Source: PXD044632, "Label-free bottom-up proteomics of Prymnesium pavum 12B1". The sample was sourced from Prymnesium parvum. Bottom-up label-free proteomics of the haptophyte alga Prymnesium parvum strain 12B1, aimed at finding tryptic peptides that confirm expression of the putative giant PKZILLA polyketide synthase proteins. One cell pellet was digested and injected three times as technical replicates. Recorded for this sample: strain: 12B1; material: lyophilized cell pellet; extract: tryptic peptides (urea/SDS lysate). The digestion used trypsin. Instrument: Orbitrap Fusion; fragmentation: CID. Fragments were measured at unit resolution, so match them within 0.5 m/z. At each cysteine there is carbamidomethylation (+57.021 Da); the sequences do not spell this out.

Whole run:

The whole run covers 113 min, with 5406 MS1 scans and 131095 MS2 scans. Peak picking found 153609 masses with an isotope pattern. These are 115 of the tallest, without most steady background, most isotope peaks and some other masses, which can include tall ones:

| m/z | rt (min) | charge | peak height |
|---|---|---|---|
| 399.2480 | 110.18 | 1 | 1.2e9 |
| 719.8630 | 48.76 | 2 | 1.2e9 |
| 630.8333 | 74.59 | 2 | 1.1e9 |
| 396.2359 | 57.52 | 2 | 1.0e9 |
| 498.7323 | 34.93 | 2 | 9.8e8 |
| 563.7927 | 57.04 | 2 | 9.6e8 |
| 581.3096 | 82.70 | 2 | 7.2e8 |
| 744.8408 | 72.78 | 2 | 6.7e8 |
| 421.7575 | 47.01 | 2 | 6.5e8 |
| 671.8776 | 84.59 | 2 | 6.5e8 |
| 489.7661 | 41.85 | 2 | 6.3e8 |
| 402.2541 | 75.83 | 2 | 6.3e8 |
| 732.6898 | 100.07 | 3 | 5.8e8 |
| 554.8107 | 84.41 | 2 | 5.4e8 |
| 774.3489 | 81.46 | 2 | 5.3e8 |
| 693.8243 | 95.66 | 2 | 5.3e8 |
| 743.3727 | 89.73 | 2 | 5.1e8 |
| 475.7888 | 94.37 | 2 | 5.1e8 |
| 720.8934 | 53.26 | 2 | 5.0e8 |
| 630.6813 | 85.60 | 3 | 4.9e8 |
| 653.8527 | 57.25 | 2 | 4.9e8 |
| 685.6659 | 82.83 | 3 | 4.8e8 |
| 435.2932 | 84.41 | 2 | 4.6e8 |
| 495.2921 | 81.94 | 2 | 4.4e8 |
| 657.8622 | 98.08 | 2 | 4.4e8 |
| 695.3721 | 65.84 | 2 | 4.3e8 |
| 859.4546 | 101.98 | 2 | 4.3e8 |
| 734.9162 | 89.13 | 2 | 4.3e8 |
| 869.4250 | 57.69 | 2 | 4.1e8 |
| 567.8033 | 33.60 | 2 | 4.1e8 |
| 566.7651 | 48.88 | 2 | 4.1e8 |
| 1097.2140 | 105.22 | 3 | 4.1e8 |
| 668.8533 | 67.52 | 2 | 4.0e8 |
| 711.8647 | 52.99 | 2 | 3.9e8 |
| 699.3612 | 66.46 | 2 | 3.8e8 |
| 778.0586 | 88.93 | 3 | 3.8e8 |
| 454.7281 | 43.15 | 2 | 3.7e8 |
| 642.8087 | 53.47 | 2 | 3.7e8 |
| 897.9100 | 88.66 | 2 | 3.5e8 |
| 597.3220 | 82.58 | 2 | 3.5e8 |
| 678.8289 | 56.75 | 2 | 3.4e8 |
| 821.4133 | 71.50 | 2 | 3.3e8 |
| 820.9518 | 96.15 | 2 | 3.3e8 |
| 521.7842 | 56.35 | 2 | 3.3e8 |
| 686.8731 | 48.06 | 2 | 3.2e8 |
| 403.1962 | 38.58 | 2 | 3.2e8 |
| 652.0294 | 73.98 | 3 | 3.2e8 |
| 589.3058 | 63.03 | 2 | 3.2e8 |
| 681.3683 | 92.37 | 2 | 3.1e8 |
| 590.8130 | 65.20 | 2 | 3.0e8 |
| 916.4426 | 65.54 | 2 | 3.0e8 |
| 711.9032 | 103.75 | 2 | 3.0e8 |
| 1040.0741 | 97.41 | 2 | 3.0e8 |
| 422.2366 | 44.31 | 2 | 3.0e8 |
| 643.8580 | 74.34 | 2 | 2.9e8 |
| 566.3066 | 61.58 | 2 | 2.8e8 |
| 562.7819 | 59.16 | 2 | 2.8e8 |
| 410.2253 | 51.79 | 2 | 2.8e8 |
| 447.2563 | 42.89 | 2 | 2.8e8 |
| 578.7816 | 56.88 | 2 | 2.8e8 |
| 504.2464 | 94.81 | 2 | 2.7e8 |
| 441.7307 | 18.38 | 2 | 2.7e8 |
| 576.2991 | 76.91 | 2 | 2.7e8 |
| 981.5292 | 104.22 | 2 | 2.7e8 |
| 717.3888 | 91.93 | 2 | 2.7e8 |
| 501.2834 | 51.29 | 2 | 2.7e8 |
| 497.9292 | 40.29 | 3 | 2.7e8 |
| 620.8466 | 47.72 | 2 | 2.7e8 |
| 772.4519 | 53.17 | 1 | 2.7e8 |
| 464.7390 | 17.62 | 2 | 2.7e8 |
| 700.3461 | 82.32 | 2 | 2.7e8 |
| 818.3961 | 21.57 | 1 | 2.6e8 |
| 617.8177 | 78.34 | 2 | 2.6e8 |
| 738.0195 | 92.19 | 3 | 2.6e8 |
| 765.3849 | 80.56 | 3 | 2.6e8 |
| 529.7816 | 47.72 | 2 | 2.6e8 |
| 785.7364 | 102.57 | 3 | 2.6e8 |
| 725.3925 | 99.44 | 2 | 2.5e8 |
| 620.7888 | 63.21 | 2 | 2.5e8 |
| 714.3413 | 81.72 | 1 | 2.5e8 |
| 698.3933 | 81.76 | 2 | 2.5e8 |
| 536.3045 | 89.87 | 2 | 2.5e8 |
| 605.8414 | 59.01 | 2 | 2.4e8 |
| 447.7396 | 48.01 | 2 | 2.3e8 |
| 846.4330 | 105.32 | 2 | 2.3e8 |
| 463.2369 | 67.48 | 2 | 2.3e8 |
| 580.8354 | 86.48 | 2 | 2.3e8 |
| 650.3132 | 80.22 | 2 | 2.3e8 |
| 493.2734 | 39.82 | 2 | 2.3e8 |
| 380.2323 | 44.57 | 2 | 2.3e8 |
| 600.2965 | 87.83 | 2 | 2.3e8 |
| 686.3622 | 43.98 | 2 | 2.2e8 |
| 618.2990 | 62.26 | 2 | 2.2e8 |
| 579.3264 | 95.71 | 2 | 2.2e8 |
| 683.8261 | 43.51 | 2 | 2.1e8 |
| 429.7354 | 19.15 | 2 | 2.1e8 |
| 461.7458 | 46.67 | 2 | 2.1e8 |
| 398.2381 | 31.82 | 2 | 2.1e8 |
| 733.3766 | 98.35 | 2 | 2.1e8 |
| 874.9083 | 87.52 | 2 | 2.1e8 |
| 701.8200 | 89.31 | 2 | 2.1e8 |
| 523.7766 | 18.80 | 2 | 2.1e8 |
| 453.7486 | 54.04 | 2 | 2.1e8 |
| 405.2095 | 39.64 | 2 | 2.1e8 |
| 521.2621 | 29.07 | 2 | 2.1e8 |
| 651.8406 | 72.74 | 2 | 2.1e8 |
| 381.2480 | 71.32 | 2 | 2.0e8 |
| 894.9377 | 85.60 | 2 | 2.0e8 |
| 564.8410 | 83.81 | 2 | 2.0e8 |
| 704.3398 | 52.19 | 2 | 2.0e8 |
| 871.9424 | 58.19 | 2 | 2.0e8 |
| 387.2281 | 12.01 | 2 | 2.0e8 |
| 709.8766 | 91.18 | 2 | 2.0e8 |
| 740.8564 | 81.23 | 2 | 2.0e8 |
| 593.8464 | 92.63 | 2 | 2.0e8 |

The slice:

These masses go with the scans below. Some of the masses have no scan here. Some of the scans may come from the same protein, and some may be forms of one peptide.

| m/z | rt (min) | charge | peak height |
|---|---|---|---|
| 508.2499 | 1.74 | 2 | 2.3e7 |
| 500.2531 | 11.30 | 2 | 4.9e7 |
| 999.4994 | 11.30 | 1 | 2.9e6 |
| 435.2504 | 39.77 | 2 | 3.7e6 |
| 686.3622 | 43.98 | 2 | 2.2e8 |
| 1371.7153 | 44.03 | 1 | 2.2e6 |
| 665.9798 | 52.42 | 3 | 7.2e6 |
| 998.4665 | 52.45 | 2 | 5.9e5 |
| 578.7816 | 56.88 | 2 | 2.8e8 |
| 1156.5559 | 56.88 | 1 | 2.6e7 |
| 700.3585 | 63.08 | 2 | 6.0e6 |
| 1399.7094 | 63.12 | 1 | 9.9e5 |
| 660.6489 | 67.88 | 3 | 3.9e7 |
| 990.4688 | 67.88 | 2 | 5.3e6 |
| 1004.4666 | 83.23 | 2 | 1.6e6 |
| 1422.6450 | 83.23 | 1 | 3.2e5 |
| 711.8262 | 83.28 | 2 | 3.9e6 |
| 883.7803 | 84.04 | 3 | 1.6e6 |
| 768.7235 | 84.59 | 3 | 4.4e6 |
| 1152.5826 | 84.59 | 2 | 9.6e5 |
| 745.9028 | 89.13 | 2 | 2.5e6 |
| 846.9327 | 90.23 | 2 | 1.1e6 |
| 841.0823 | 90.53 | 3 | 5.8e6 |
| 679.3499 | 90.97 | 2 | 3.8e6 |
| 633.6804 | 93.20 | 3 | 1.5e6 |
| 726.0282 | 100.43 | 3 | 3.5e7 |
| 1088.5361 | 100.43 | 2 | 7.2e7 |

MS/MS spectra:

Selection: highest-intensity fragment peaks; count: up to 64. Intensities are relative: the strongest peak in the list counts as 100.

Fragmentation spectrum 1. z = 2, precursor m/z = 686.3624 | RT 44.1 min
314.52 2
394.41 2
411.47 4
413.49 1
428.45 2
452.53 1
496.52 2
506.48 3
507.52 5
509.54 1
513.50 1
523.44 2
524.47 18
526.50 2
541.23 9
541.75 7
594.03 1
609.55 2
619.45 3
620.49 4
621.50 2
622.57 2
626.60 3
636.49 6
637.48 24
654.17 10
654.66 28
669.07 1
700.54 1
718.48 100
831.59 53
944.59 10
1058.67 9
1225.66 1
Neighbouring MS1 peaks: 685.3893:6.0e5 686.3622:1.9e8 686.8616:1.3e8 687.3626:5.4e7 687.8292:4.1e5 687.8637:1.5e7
Peaks accounted for:
718.48  y8
831.59  y9 +I
944.59  y10 +I
1058.67  y11 +N
541.23  b6
654.66  b7 +I
411.47  b5-NH3
523.44  b6-H2O
524.47  b6-NH3
636.49  b7-H2O
637.48  b7-NH3
626.60  a7
Peptide: GAGQNIIPSSTGAAK (confidence 99%)
Protein: Glyceraldehyde-3-phosphate dehydrogenase (AB1Y20_022089, A0AB34JHZ5)

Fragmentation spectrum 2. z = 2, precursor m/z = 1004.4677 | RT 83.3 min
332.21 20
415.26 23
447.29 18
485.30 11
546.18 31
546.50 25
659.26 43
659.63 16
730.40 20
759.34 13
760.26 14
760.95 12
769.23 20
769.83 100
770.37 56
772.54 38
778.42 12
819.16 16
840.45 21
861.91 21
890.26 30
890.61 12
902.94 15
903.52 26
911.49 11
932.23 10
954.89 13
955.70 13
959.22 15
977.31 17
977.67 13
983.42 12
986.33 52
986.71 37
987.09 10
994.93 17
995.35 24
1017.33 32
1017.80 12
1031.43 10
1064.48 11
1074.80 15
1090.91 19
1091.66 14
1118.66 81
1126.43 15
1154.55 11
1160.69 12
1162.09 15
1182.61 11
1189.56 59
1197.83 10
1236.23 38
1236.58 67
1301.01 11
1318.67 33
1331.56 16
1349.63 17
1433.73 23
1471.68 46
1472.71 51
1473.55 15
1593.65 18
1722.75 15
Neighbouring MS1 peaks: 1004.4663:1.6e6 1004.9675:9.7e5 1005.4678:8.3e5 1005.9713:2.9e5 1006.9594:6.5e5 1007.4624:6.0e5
Peaks accounted for:
332.21  y3 +GKK
447.29  y4 +D
546.18  y5 +V
659.26  y6 +I
772.54  y7 +L
903.52  y8 +M
1031.43  y9 +Q
1118.66  y10 +S
1189.56  y11 +A
1318.67  y12 +E
1433.73  y13 +D
1593.65  y14 +C
1722.75  y15 +E
861.91  y15^2
911.49  y16^2 +V
415.26  b4
819.16  b7 +CDE
890.26  b8 +A
977.31  b9 +S
1236.58  b11 +QM
1349.63  b12 +L
959.22  b9-H2O
1331.56  b12-H2O
995.35  p-H2O^2
Peptide: [Formyl]-GTVECDEASQMLIVDGKK (confidence 85%)
Protein: Glyceraldehyde-3-phosphate dehydrogenase (AB1Y20_022089, A0AB34JHZ5)

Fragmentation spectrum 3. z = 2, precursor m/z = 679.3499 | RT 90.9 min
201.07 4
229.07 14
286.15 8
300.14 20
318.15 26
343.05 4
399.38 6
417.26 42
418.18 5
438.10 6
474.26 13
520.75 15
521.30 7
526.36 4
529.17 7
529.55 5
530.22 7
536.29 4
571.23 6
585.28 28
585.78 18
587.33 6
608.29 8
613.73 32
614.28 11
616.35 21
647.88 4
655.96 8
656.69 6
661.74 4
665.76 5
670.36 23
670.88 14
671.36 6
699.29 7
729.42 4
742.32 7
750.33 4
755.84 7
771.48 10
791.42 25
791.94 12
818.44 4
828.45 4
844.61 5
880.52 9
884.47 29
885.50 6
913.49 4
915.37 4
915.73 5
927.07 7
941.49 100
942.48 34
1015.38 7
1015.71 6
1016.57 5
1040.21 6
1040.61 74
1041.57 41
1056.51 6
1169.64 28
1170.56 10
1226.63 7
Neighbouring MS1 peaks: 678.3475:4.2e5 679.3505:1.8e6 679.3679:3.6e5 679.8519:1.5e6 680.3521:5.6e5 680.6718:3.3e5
Peaks accounted for:
318.15  y3 +EGL
417.26  y4 +V
530.22  y5 +I
587.33  y6 +G
608.29  b5
771.48  b6 +Y
828.45  b7 +G
941.49  b8 +I
1040.61  b9 +V
520.75  b9^2
1169.64  b10 +E
585.28  b10^2
300.14  y3-H2O
913.49  a8
613.73  b11^2 or y11-H2O^2
670.36  p-H2O^2
418.18  y4 isotope
942.48  b8 isotope
1041.57  b9 isotope
1170.56  b10 isotope
Peptide: IIHDEYGIVEGL (confidence 99%)
Protein: Glyceraldehyde-3-phosphate dehydrogenase (AB1Y20_022089, A0AB34JHZ5)

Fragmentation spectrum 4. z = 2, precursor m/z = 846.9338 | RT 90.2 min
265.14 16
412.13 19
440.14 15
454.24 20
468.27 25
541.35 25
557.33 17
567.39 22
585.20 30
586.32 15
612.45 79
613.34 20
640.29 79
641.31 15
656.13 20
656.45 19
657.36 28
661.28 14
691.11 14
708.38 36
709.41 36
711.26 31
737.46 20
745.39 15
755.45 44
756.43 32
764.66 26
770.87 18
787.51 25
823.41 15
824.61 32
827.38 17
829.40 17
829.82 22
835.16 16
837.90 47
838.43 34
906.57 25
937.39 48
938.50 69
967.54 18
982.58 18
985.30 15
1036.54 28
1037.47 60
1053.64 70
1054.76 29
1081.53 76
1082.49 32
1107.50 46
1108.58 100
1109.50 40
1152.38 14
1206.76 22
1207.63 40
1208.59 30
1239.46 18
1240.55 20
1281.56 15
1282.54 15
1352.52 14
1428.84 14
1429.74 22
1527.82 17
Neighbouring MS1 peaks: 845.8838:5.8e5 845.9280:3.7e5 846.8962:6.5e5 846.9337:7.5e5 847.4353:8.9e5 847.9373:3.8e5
Peaks accounted for:
265.14  y2 +VM[Oxidation]
412.13  y3 +F
640.29  y5 +PM
711.26  y6 +A
1081.53  y10
1239.46  y12 +SA
1352.52  y13 +I
454.24  b4
541.35  b5 +S
612.45  b6 +A
709.41  b7 +P
982.58  b10 +SAD
1053.64  b11 +A
1281.56  b13 +PM
1428.84  b14 +F
1527.82  b15 +V
764.66  b15^2
1036.54  b11-NH3
837.90  p-H2O^2
613.34  b6 isotope
641.31  y5 isotope
1054.76  b11 isotope
1082.49  y10 isotope
1282.54  b13 isotope
Peptide: KVIISAPSADAPMFVM[Oxidation] (confidence 99%)
Protein: Glyceraldehyde-3-phosphate dehydrogenase (AB1Y20_022089, A0AB34JHZ5)

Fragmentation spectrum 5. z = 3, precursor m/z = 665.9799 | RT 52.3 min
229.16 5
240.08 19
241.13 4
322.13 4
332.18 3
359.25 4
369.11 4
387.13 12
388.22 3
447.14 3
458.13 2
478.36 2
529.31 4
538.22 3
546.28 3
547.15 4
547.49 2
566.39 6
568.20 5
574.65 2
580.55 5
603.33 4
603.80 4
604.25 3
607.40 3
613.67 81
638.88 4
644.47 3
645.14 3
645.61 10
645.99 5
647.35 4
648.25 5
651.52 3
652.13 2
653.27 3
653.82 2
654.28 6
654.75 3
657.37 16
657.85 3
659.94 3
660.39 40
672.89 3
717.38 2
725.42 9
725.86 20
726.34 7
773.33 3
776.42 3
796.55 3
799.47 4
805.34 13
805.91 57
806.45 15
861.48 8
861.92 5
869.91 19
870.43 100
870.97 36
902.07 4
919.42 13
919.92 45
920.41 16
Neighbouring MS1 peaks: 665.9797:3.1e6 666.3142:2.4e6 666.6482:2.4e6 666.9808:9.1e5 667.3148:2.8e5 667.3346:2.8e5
Against scan 2, this peptide measures about 12.00 Da lighter. The peaks in common include that scan's y3, y4 and y5.
Peaks accounted for:
332.18  y3 +GKK
447.14  y4 +D
546.28  y5 +V
603.33  y11^2
725.42  y13^2 +DE
805.34  y14^2 +C
869.91  y15^2 +E
919.92  y16^2 +V
613.67  y16^3
387.13  b4
547.15  b5 +C
240.08  b3-H2O
369.11  b4-H2O
388.22  b4 isotope
Peptide: GTVECDEASQM[Oxidation]LIVDGKK (confidence 99%)
Protein: Glyceraldehyde-3-phosphate dehydrogenase (AB1Y20_022089, A0AB34JHZ5)

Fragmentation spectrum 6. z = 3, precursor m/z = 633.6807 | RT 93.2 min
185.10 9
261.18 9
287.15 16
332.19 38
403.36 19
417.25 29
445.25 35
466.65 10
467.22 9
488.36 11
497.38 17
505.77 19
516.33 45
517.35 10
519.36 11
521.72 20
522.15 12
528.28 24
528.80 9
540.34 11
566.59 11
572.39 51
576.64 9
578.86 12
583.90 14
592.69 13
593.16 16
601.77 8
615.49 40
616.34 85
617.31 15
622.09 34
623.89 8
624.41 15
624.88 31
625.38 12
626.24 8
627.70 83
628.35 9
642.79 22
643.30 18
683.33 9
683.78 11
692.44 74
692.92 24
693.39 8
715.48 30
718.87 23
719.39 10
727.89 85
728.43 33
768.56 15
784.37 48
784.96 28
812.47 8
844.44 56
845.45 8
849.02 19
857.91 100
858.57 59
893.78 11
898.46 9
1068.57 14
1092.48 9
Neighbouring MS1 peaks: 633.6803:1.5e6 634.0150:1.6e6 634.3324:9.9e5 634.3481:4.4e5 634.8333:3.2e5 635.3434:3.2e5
Peaks accounted for:
616.34  y5
715.48  y6 +V
844.44  y7 +E
521.72  y9^2 +PT
578.86  y10^2 +N
692.44  y12^2 +VK
727.89  y13^2 +A
857.91  y15^2 +FL
572.39  y15^3
893.78  y16^2 +A
185.10  b2 +IA
332.19  b3 +F
445.25  b4 +L
516.33  b5 +A
615.49  b6 +V
528.28  b10^2
593.16  b11^2 +E
812.47  b15^2
583.90  b11-H2O^2
488.36  a5
519.36  y4 or b10-H2O^2
642.79  y11^2 or b12^2
784.37  y14^2 or b14^2
627.70  p-H2O^3
517.35  b5 isotope
617.31  y5 isotope
845.45  y7 isotope
Peptide: IAFLAVKNPTEVPWGEK (confidence 99%)
Protein: Glyceraldehyde-3-phosphate dehydrogenase (AB1Y20_022089, A0AB34JHZ5)

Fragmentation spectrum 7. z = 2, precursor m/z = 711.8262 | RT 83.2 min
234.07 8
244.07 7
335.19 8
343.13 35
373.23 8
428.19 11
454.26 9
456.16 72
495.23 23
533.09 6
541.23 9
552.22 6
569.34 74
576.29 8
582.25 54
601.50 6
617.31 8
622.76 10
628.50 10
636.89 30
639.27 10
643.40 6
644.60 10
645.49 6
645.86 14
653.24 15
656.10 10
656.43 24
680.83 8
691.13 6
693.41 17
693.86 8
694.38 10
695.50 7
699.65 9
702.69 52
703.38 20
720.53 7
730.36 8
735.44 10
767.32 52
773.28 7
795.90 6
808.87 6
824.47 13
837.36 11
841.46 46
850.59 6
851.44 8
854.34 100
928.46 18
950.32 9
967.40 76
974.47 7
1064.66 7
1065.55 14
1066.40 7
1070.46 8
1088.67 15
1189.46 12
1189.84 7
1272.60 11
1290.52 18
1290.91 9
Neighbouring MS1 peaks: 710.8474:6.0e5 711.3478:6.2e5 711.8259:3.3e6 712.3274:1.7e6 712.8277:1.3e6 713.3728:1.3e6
Peaks accounted for:
234.07  y2 +TN
335.19  y3 +T
495.23  y4 +C
582.25  y5 +S
653.24  y6 +A
767.32  y7 +N
854.34  y8 +S
967.40  y9 +L
343.13  b3 +DIN
456.16  b4 +I
569.34  b5 +L
656.43  b6 +S
841.46  b8 +NA
928.46  b9 +S
1189.46  b11 +CT
1290.52  b12 +T
837.36  y8-NH3
950.32  y9-NH3
552.22  b5-NH3
639.27  b6-NH3
824.47  b8-NH3
1070.46  b10-H2O
1272.60  b12-H2O
428.19  a4
702.69  p-H2O^2
Peptide: DINILSNASCTTN (confidence 99%)
Protein: Glyceraldehyde-3-phosphate dehydrogenase (AB1Y20_022089, A0AB34JHZ5)

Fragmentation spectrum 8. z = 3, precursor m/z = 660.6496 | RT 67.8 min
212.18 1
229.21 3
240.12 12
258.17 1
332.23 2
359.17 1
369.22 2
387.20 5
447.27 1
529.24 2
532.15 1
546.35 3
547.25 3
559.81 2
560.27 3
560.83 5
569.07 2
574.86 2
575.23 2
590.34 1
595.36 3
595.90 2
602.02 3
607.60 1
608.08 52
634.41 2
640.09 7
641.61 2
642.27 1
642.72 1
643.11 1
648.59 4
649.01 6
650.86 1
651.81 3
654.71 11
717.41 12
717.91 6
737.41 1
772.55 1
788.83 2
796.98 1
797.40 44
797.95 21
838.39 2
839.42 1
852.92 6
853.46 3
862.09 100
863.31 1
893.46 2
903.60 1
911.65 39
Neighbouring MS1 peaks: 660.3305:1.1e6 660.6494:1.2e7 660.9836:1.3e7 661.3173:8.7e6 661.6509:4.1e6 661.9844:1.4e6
Relative to scan 5, this peptide measures about 15.99 Da lighter. Recurring here: scan 5's b4 and y5. Shifted by that mass, divided by the ion's charge: that scan's y11^2 to 595.36, y13^2 to 717.41, y14^2 to 797.40, y15^2 to 862.09, y16^2 to 911.65.
Peaks accounted for:
546.35  y5
595.36  y11^2
717.41  y13^2 +DE
797.40  y14^2 +C
862.09  y15^2 +E
575.23  y15^3
911.65  y16^2 +V
608.08  y16^3
387.20  b4
852.92  y15-H2O^2
240.12  b3-H2O
369.22  b4-H2O
654.71  p-H2O^3
Peptide: GTVECDEASQMLIVDGKK (confidence 99%)
Protein: Glyceraldehyde-3-phosphate dehydrogenase (AB1Y20_022089, A0AB34JHZ5)

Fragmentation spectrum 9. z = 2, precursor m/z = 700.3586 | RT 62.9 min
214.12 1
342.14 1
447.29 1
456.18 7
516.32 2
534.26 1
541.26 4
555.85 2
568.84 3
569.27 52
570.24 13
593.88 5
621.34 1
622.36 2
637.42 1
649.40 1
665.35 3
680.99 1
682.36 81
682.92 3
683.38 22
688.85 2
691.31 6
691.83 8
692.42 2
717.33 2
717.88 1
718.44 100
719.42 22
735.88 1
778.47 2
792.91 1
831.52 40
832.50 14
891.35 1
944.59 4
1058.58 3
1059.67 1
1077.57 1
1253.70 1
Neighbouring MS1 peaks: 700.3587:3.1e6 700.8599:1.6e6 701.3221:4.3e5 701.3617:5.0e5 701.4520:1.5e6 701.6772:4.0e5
Compared with scan 1, this peptide measures about 27.99 Da heavier. Recurring here: scan 1's y8, y9, y10 and y11. Moved by the same mass: that scan's b6 to 569.27, b7 to 682.36.
Peaks accounted for:
447.29  y5
534.26  y6 +S
718.44  y8 +PS
831.52  y9 +I
944.59  y10 +I
1058.58  y11 +N
593.88  y12^2 +Q
214.12  b3 +[Formyl]-GAG
342.14  b4 +Q
456.18  b5 +N
569.27  b6 +I
682.36  b7 +I
665.35  b7-NH3
541.26  a6
691.31  p-H2O^2
570.24  b6 isotope
719.42  y8 isotope
832.50  y9 isotope
1059.67  y11 isotope
Peptide: [Formyl]-GAGQNIIPSSTGAAK (confidence 90%)
Protein: Glyceraldehyde-3-phosphate dehydrogenase (AB1Y20_022089, A0AB34JHZ5)

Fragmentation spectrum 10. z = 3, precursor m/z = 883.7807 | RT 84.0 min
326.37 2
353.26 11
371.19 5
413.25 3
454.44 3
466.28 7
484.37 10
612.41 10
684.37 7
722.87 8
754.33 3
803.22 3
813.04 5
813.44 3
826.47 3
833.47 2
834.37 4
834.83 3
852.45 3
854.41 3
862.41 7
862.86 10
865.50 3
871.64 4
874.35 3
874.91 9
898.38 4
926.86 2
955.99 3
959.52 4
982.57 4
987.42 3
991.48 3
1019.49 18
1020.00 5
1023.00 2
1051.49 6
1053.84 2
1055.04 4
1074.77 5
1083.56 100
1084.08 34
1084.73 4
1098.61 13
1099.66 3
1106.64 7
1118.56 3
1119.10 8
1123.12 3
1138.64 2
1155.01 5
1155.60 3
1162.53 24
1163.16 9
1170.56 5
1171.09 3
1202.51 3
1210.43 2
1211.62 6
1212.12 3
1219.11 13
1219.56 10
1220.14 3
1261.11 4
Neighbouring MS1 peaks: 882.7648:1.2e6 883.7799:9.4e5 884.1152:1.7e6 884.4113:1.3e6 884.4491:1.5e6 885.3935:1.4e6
Peaks accounted for: -
Peptide: none found

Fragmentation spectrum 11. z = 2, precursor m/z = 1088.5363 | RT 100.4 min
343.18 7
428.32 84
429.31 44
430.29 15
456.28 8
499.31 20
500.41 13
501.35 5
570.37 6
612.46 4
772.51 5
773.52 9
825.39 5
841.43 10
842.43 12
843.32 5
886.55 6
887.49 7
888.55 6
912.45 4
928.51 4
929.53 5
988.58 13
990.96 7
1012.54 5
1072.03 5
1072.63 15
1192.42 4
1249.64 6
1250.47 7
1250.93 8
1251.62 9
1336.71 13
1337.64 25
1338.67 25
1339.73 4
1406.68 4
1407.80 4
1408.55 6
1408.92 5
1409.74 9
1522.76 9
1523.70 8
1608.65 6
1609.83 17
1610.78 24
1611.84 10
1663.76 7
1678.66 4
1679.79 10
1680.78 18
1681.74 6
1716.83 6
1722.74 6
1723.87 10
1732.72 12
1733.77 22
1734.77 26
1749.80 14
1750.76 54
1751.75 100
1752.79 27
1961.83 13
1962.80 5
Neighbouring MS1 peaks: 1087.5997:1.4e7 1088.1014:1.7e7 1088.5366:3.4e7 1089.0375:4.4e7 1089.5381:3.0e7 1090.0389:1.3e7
Compared with scan 7, this peptide measures about 753.42 Da heavier. Recurring here: scan 7's b3, b4, b8 and b9. Moved by the same mass: that scan's y6 to 1406.68 (y13 here).
Peaks accounted for:
428.32  y4
499.31  y5 +A
612.46  y6 +L
772.51  y7 +C
886.55  y8 +N
1406.68  y13
343.18  b3 +DIN
456.28  b4 +I
841.43  b8
928.51  b9 +S
1407.80  y13 isotope
Peptide: DINILSNASCTTNCLAPLAK (confidence 90%)
Protein: Glyceraldehyde-3-phosphate dehydrogenase (AB1Y20_022089, A0AB34JHZ5)

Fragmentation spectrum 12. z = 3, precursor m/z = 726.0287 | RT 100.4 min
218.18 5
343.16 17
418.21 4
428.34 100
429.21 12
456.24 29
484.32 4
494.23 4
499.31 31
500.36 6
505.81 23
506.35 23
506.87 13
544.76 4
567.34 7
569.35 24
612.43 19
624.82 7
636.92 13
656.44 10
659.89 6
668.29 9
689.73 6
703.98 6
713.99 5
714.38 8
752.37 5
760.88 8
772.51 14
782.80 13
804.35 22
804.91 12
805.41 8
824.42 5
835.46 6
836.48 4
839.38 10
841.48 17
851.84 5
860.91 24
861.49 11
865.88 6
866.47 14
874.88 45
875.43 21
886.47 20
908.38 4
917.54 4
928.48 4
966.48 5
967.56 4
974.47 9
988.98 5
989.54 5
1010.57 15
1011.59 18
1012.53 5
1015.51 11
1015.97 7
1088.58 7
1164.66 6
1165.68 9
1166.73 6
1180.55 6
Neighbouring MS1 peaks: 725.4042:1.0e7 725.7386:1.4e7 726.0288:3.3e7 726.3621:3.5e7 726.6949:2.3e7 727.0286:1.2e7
Same neutral mass as scan 11, at another charge and at about the same time. Recurring here: scan 11's b4, b8, b9, y4, y5, y6, y7 and y8.
Peaks accounted for:
218.18  y2 +AK
428.34  y4 +PL
499.31  y5 +A
612.43  y6 +L
772.51  y7 +C
886.47  y8 +N
624.82  y11^2 +CTT
668.29  y12^2 +S
703.98  y13^2 +A
760.88  y14^2 +N
804.35  y15^2 +S
860.91  y16^2 +L
917.54  y17^2 +I
974.47  y18^2 +N
343.16  b3 +DIN
456.24  b4 +I
569.35  b5 +L
656.44  b6 +S
841.48  b8 +NA
928.48  b9 +S
782.80  b14^2
839.38  b15^2 +L
874.88  b16^2 +A
1015.51  b19^2 +PLA
824.42  b8-NH3
636.92  b12-H2O^2
865.88  b16-H2O^2
429.21  y4 isotope
500.36  y5 isotope
Peptide: DINILSNASCTTNCLAPLAK (confidence 99%)
Protein: Glyceraldehyde-3-phosphate dehydrogenase (AB1Y20_022089, A0AB34JHZ5)

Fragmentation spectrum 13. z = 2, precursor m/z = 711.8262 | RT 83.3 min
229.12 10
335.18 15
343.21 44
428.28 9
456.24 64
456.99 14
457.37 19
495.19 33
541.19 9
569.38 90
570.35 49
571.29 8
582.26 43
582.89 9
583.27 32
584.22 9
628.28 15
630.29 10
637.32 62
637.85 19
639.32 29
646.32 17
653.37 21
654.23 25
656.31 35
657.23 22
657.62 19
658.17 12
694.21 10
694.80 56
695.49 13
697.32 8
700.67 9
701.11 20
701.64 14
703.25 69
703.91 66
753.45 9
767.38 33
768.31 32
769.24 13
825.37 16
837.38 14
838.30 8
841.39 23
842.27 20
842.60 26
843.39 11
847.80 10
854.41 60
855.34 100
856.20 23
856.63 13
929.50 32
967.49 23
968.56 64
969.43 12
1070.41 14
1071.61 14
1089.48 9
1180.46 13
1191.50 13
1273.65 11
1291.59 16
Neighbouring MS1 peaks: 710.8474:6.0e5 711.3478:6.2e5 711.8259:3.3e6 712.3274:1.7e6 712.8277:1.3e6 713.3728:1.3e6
Same precursor as scan 7 and at about the same time. Shared peaks include that scan's b8, y3, y4, y5, y6, y7, y8 and y9.
Peaks accounted for:
335.18  y3 +TTN
495.19  y4 +C
582.26  y5 +S
653.37  y6 +A
767.38  y7 +N
854.41  y8 +S
967.49  y9 +L
229.12  b2 +DI
343.21  b3 +N
456.24  b4 +I
569.38  b5 +L
656.31  b6 +S
841.39  b8 +NA
837.38  y8-NH3
639.32  b6-NH3
753.45  b7-NH3
1071.61  b10-NH3
1273.65  b12-NH3
428.28  a4
703.25  p-H2O^2
838.30  y8-NH3 isotope
Peptide: DINILSNASCTTN (confidence 99%)
Protein: Glyceraldehyde-3-phosphate dehydrogenase (AB1Y20_022089, A0AB34JHZ5)

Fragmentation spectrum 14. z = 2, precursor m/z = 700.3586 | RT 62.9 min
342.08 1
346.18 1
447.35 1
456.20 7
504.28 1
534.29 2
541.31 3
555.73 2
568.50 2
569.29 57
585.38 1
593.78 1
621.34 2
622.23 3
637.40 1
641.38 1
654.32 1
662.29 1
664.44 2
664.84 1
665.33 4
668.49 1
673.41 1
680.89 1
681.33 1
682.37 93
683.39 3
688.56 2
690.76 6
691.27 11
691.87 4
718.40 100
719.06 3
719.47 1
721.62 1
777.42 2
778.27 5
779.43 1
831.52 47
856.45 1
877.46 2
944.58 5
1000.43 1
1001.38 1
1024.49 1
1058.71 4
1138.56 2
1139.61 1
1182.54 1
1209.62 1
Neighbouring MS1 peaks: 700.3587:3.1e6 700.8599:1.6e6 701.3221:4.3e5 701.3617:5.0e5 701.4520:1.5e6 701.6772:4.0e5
Same precursor as scan 9 and at about the same time. Recurring here: scan 9's b5, b6, b7, y6, y8, y9, y10 and y11.
Peaks accounted for:
534.29  y6
621.34  y7 +S
718.40  y8 +P
831.52  y9 +I
944.58  y10 +I
1058.71  y11 +N
456.20  b5
569.29  b6 +I
682.37  b7 +I
664.44  b7-H2O
665.33  b7-NH3
541.31  a6
691.27  p-H2O^2
683.39  b7 isotope
Peptide: [Formyl]-GAGQNIIPSSTGAAK (confidence 90%)
Protein: Glyceraldehyde-3-phosphate dehydrogenase (AB1Y20_022089, A0AB34JHZ5)

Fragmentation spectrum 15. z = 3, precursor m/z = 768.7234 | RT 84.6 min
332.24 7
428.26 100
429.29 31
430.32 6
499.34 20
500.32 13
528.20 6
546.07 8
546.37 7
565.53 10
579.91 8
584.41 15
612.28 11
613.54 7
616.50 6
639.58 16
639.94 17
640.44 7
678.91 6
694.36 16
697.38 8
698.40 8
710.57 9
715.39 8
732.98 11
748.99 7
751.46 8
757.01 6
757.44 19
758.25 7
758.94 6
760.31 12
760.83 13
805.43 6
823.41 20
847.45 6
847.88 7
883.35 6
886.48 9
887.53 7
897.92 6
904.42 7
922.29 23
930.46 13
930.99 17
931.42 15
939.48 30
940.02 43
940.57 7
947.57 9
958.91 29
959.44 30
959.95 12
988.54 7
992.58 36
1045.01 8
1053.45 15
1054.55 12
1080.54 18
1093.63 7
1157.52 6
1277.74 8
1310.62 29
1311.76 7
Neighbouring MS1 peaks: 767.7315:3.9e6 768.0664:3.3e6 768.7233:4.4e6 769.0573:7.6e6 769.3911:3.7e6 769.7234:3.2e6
Relative to scan 12, the neutral mass is about 128.08 Da heavier. Shared peaks include that scan's y4, y5, y6, y8 and y14^2. Shifted by that mass: that scan's b4 to 584.41 (b5 here), b5 to 697.38 (b6 here).
Peaks accounted for:
428.26  y4
499.34  y5 +A
612.28  y6 +L
886.48  y8 +NC
760.83  y14^2
584.41  b5
697.38  b6 +L
429.29  y4 isotope
Peptide: KDINILSNASCTTNCLAPLAK (confidence 90%)
Protein: Glyceraldehyde-3-phosphate dehydrogenase (AB1Y20_022089, A0AB34JHZ5)

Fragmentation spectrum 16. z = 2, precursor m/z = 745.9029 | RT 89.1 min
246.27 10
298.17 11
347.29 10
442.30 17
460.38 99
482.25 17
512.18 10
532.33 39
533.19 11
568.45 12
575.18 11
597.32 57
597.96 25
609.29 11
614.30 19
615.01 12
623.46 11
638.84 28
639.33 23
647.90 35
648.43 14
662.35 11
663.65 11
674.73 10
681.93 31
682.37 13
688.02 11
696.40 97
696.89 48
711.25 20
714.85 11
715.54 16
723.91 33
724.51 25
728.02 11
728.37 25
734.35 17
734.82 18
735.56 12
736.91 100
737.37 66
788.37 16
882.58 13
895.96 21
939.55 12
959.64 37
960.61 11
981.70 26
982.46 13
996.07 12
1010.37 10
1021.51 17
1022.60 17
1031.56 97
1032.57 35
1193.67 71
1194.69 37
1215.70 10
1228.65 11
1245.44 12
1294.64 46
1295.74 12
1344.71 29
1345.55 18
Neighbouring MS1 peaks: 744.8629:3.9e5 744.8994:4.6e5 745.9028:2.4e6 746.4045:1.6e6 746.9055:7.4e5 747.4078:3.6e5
Peaks accounted for: -
Peptide: unidentified

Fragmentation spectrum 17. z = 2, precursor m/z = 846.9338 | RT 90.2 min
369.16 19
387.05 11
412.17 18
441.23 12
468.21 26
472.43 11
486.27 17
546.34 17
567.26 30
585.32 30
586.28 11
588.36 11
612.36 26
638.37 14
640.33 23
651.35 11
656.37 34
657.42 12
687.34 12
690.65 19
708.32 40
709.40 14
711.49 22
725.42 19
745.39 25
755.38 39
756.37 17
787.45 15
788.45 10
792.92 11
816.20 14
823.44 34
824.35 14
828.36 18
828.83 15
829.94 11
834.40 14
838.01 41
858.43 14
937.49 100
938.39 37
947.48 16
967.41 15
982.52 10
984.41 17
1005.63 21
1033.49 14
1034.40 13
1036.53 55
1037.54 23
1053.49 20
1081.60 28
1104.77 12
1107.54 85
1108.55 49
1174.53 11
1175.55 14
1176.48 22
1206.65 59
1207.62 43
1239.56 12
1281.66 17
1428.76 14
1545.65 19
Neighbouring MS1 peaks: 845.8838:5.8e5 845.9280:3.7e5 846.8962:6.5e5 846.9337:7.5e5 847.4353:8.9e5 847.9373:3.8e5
The same precursor as scan 4 and at about the same time. The peaks in common include scan 4's b11, b13, b14, y3, y5, y6, y10 and y12.
Peaks accounted for:
412.17  y3 +FVM[Oxidation]
640.33  y5 +PM
711.49  y6 +A
984.41  y9 +SAD
1081.60  y10 +P
1239.56  y12 +SA
612.36  b6
982.52  b10
1053.49  b11 +A
1281.66  b13 +PM
1428.76  b14 +F
838.01  p-H2O^2
Peptide: KVIISAPSADAPMFVM[Oxidation] (confidence 70%)
Protein: Glyceraldehyde-3-phosphate dehydrogenase (AB1Y20_022089, A0AB34JHZ5), if the peptide is right

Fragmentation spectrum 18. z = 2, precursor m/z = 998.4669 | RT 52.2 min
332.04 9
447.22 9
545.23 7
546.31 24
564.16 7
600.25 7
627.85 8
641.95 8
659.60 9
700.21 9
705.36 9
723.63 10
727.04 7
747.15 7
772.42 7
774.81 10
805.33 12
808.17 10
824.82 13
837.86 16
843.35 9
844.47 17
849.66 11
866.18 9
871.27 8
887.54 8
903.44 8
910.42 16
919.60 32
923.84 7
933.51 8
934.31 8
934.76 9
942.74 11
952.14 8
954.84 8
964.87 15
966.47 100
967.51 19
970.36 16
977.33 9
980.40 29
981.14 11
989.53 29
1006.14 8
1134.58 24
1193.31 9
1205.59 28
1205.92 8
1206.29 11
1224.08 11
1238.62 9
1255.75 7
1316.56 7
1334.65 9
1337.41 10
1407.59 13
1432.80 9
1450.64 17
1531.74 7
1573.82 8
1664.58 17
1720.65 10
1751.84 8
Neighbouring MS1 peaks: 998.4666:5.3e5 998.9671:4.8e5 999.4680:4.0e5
The same neutral mass as scan 5, in a different charge state and at about the same time. Recurring here: that scan's y4, y5 and y14^2.
Peaks accounted for:
447.22  y4
546.31  y5 +V
772.42  y7 +LI
1134.58  y10 +SQM[Oxidation]
1205.59  y11 +A
1334.65  y12 +E
805.33  y14^2 +CD
1337.41  b12
1450.64  b13 +I
1664.58  b15 +VD
1316.56  y12-H2O
910.42  y16-H2O^2
1531.74  b14-H2O
919.60  y8 or y16^2
989.53  p-H2O^2
Peptide: GTVECDEASQM[Oxidation]LIVDGKK (confidence 99%)
Protein: Glyceraldehyde-3-phosphate dehydrogenase (AB1Y20_022089, A0AB34JHZ5)

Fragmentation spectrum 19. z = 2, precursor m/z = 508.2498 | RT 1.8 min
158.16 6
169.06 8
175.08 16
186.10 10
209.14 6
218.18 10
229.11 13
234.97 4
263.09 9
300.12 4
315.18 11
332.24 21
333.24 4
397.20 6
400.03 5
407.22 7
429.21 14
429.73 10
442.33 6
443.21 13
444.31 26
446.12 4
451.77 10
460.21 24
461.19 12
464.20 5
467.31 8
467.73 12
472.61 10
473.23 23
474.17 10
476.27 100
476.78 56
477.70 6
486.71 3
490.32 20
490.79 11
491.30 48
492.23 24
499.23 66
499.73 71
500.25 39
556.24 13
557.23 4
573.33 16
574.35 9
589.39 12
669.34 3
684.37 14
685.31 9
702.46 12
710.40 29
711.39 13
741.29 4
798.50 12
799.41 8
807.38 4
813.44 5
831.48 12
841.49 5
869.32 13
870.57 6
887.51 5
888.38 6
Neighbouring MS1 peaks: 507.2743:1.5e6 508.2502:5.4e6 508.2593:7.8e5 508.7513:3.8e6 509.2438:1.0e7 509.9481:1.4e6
Peaks accounted for:
218.18  y2 +AK
332.24  y4 +GG
460.21  y5 +Q
573.33  y6 +L
710.40  y7 +H
429.21  y8^2 +M[Oxidation]
443.21  b4
556.24  b5 +L
684.37  b6 +Q
741.29  b7 +G
798.50  b8 +G
869.32  b9 +A
315.18  y4-NH3
442.33  y5-H2O
841.49  a9
499.73  p-H2O^2
557.23  b5 isotope
711.39  y7 isotope
799.41  b8 isotope
Peptide: ASM[Oxidation]HLQGGAK (confidence 99%)
Protein: Glyceraldehyde-3-phosphate dehydrogenase (AB1Y20_022089, A0AB34JHZ5)

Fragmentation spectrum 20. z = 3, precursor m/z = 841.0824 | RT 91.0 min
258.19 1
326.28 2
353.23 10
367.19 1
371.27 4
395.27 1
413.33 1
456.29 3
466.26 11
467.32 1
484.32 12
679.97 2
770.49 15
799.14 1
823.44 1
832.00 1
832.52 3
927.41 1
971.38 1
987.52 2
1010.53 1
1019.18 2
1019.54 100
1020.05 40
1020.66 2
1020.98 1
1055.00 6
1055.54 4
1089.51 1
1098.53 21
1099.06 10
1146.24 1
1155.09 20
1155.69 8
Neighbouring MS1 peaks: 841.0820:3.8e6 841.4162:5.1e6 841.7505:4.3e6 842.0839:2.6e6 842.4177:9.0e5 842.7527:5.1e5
Peaks accounted for:
1019.54  y18^2
679.97  y18^3
1055.00  y19^2 +A
1098.53  y20^2 +S
1155.09  y21^2 +I
770.49  y21^3
326.28  b3 +VII
484.32  b5 +SA
466.26  b5-H2O
456.29  a5
467.32  b5-H2O isotope
Peptide: VIISAPSADAPM[Oxidation]FVM[Oxidation]GVNHLEYK (confidence 90%)
Protein: Glyceraldehyde-3-phosphate dehydrogenase (AB1Y20_022089, A0AB34JHZ5)

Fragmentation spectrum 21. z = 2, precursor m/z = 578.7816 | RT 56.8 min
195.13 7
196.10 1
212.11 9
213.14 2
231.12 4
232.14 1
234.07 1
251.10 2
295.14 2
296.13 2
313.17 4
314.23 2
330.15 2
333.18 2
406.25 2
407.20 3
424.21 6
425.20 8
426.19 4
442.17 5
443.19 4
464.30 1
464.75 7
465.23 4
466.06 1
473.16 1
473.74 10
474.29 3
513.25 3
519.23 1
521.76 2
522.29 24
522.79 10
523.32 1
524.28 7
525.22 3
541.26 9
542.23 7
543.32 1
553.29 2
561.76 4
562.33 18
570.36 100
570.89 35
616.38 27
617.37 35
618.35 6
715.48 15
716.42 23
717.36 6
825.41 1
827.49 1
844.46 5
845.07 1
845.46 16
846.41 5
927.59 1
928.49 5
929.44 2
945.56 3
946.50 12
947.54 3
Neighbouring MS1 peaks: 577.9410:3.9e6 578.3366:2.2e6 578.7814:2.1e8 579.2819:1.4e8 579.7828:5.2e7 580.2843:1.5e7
Relative to scan 6, the neutral mass is about 742.47 Da lighter. Shared peaks include that scan's y5, y6, y7 and y9^2.
Peaks accounted for:
333.18  y3 +GEK
519.23  y4 +W
616.38  y5 +P
715.48  y6 +V
844.46  y7 +E
945.56  y8 +T
521.76  y9^2 +P
212.11  b2 +NP
313.17  b3 +T
442.17  b4 +E
541.26  b5 +V
928.49  y8-NH3
195.13  b2-NH3
295.14  b3-H2O
424.21  b4-H2O
425.20  b4-NH3
524.28  b5-NH3
525.22  b5-NH3 isotope
929.44  y8-NH3 isotope
Peptide: NPTEVPWGEK (confidence 99%)
Protein: Glyceraldehyde-3-phosphate dehydrogenase (AB1Y20_022089, A0AB34JHZ5)

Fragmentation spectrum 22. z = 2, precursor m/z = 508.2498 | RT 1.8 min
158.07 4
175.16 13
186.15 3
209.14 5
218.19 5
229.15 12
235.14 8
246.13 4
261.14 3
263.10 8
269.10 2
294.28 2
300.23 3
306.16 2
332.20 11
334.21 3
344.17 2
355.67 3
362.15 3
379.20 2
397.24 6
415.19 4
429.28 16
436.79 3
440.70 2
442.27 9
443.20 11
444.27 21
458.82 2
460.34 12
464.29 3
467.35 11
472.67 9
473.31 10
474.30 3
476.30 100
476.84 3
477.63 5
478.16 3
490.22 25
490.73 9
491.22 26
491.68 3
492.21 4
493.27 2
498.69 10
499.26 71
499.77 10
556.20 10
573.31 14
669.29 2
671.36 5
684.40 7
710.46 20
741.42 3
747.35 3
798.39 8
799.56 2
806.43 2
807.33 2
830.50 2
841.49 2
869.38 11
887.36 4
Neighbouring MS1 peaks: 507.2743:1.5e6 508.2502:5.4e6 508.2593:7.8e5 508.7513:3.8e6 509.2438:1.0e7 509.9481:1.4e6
The same precursor as scan 19 and at about the same time. Recurring here: that scan's b8, b9, y2, y4, y5, y6, y7 and y8^2.
Peaks accounted for:
218.19  y2 +AK
332.20  y4 +GG
460.34  y5 +Q
573.31  y6 +L
710.46  y7 +H
355.67  y7^2
429.28  y8^2 +M[Oxidation]
472.67  y9^2 +S
306.16  b3 +ASM[Oxidation]
443.20  b4 +H
556.20  b5 +L
684.40  b6 +Q
741.42  b7 +G
798.39  b8 +G
869.38  b9 +A
442.27  y5-H2O
415.19  a4
841.49  a9
499.26  p-H2O^2
799.56  b8 isotope
Peptide: ASM[Oxidation]HLQGGAK (confidence 99%)
Protein: Glyceraldehyde-3-phosphate dehydrogenase (AB1Y20_022089, A0AB34JHZ5)

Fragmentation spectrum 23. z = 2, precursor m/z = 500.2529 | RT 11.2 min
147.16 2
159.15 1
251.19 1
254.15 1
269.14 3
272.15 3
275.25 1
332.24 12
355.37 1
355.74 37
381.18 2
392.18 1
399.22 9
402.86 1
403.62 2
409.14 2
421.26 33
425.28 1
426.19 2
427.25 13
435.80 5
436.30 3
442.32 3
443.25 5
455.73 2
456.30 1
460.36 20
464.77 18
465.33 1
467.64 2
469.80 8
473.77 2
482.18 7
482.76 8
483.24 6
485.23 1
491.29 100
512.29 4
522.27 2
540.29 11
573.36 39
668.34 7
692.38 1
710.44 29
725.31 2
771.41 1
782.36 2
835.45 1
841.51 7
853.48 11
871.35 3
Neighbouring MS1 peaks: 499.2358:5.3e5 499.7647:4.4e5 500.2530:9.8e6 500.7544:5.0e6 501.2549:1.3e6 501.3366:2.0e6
Relative to scan 19, this peptide measures about 15.99 Da lighter. The peaks in common include scan 19's y4, y5, y6 and y7. Moved by the same mass: scan 19's b4 to 427.25, b5 to 540.29, b6 to 668.34, b8 to 782.36, b9 to 853.48.
Peaks accounted for:
147.16  y1 +K
275.25  y3 +GA
332.24  y4 +G
460.36  y5 +Q
573.36  y6 +L
710.44  y7 +H
355.74  y7^2
841.51  y8 +M
421.26  y8^2
464.77  y9^2 +S
427.25  b4
540.29  b5 +L
668.34  b6 +Q
782.36  b8 +GG
853.48  b9 +A
442.32  y5-H2O
443.25  y5-NH3
455.73  y9-H2O^2
272.15  b3-H2O
522.27  b5-H2O
399.22  a4
512.29  a5
491.29  p-H2O^2
Peptide: ASMHLQGGAK (confidence 99%)
Protein: Glyceraldehyde-3-phosphate dehydrogenase (AB1Y20_022089, A0AB34JHZ5)

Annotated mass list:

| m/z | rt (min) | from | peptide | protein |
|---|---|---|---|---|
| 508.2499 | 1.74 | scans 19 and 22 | ASM[Oxidation]HLQGGAK | Glyceraldehyde-3-phosphate dehydrogenase (A0AB34JHZ5) |
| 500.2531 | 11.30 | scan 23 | ASMHLQGGAK | Glyceraldehyde-3-phosphate dehydrogenase (A0AB34JHZ5) |
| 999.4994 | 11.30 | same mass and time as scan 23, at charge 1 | ASMHLQGGAK | Glyceraldehyde-3-phosphate dehydrogenase (A0AB34JHZ5) |
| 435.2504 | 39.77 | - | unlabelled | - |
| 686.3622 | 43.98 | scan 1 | GAGQNIIPSSTGAAK | Glyceraldehyde-3-phosphate dehydrogenase (A0AB34JHZ5) |
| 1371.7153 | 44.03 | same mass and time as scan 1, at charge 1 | GAGQNIIPSSTGAAK | Glyceraldehyde-3-phosphate dehydrogenase (A0AB34JHZ5) |
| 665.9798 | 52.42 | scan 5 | GTVECDEASQM[Oxidation]LIVDGKK | Glyceraldehyde-3-phosphate dehydrogenase (A0AB34JHZ5) |
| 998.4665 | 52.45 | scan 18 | GTVECDEASQM[Oxidation]LIVDGKK | Glyceraldehyde-3-phosphate dehydrogenase (A0AB34JHZ5) |
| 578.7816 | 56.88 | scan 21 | NPTEVPWGEK | Glyceraldehyde-3-phosphate dehydrogenase (A0AB34JHZ5) |
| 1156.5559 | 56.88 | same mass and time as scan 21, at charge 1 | NPTEVPWGEK | Glyceraldehyde-3-phosphate dehydrogenase (A0AB34JHZ5) |
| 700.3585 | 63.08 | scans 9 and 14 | [Formyl]-GAGQNIIPSSTGAAK | Glyceraldehyde-3-phosphate dehydrogenase (A0AB34JHZ5) |
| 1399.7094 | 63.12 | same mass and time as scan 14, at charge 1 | [Formyl]-GAGQNIIPSSTGAAK | Glyceraldehyde-3-phosphate dehydrogenase (A0AB34JHZ5) |
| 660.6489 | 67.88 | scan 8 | GTVECDEASQMLIVDGKK | Glyceraldehyde-3-phosphate dehydrogenase (A0AB34JHZ5) |
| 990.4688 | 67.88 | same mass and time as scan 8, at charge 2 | GTVECDEASQMLIVDGKK | Glyceraldehyde-3-phosphate dehydrogenase (A0AB34JHZ5) |
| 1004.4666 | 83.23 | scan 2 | [Formyl]-GTVECDEASQMLIVDGKK | Glyceraldehyde-3-phosphate dehydrogenase (A0AB34JHZ5) |
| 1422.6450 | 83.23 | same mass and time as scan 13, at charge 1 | DINILSNASCTTN | Glyceraldehyde-3-phosphate dehydrogenase (A0AB34JHZ5) |
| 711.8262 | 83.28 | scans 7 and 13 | DINILSNASCTTN | Glyceraldehyde-3-phosphate dehydrogenase (A0AB34JHZ5) |
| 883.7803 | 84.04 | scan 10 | unlabelled | - |
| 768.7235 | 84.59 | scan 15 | KDINILSNASCTTNCLAPLAK | Glyceraldehyde-3-phosphate dehydrogenase (A0AB34JHZ5) |
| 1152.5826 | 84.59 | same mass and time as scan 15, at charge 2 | KDINILSNASCTTNCLAPLAK | Glyceraldehyde-3-phosphate dehydrogenase (A0AB34JHZ5) |
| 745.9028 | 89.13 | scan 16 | unlabelled | - |
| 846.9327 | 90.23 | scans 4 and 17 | KVIISAPSADAPMFVM[Oxidation] | Glyceraldehyde-3-phosphate dehydrogenase (A0AB34JHZ5) |
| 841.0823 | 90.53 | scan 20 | VIISAPSADAPM[Oxidation]FVM[Oxidation]GVNHLEYK | Glyceraldehyde-3-phosphate dehydrogenase (A0AB34JHZ5) |
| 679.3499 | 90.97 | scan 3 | IIHDEYGIVEGL | Glyceraldehyde-3-phosphate dehydrogenase (A0AB34JHZ5) |
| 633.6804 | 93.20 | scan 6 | IAFLAVKNPTEVPWGEK | Glyceraldehyde-3-phosphate dehydrogenase (A0AB34JHZ5) |
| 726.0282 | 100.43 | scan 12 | DINILSNASCTTNCLAPLAK | Glyceraldehyde-3-phosphate dehydrogenase (A0AB34JHZ5) |
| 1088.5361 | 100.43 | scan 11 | DINILSNASCTTNCLAPLAK | Glyceraldehyde-3-phosphate dehydrogenase (A0AB34JHZ5) |

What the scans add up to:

- Scans 1, 2, 3, 4, 5, 6, 7, 8, 9, 11, 12, 13, 14, 15, 18, 19, 20, 21, 22 and 23: 11 peptides of Glyceraldehyde-3-phosphate dehydrogenase (AB1Y20_022089, A0AB34JHZ5). These scans cover residues 56-90, 108-174 and 201-215 of its 337 residues. Scan 17 may belong here too.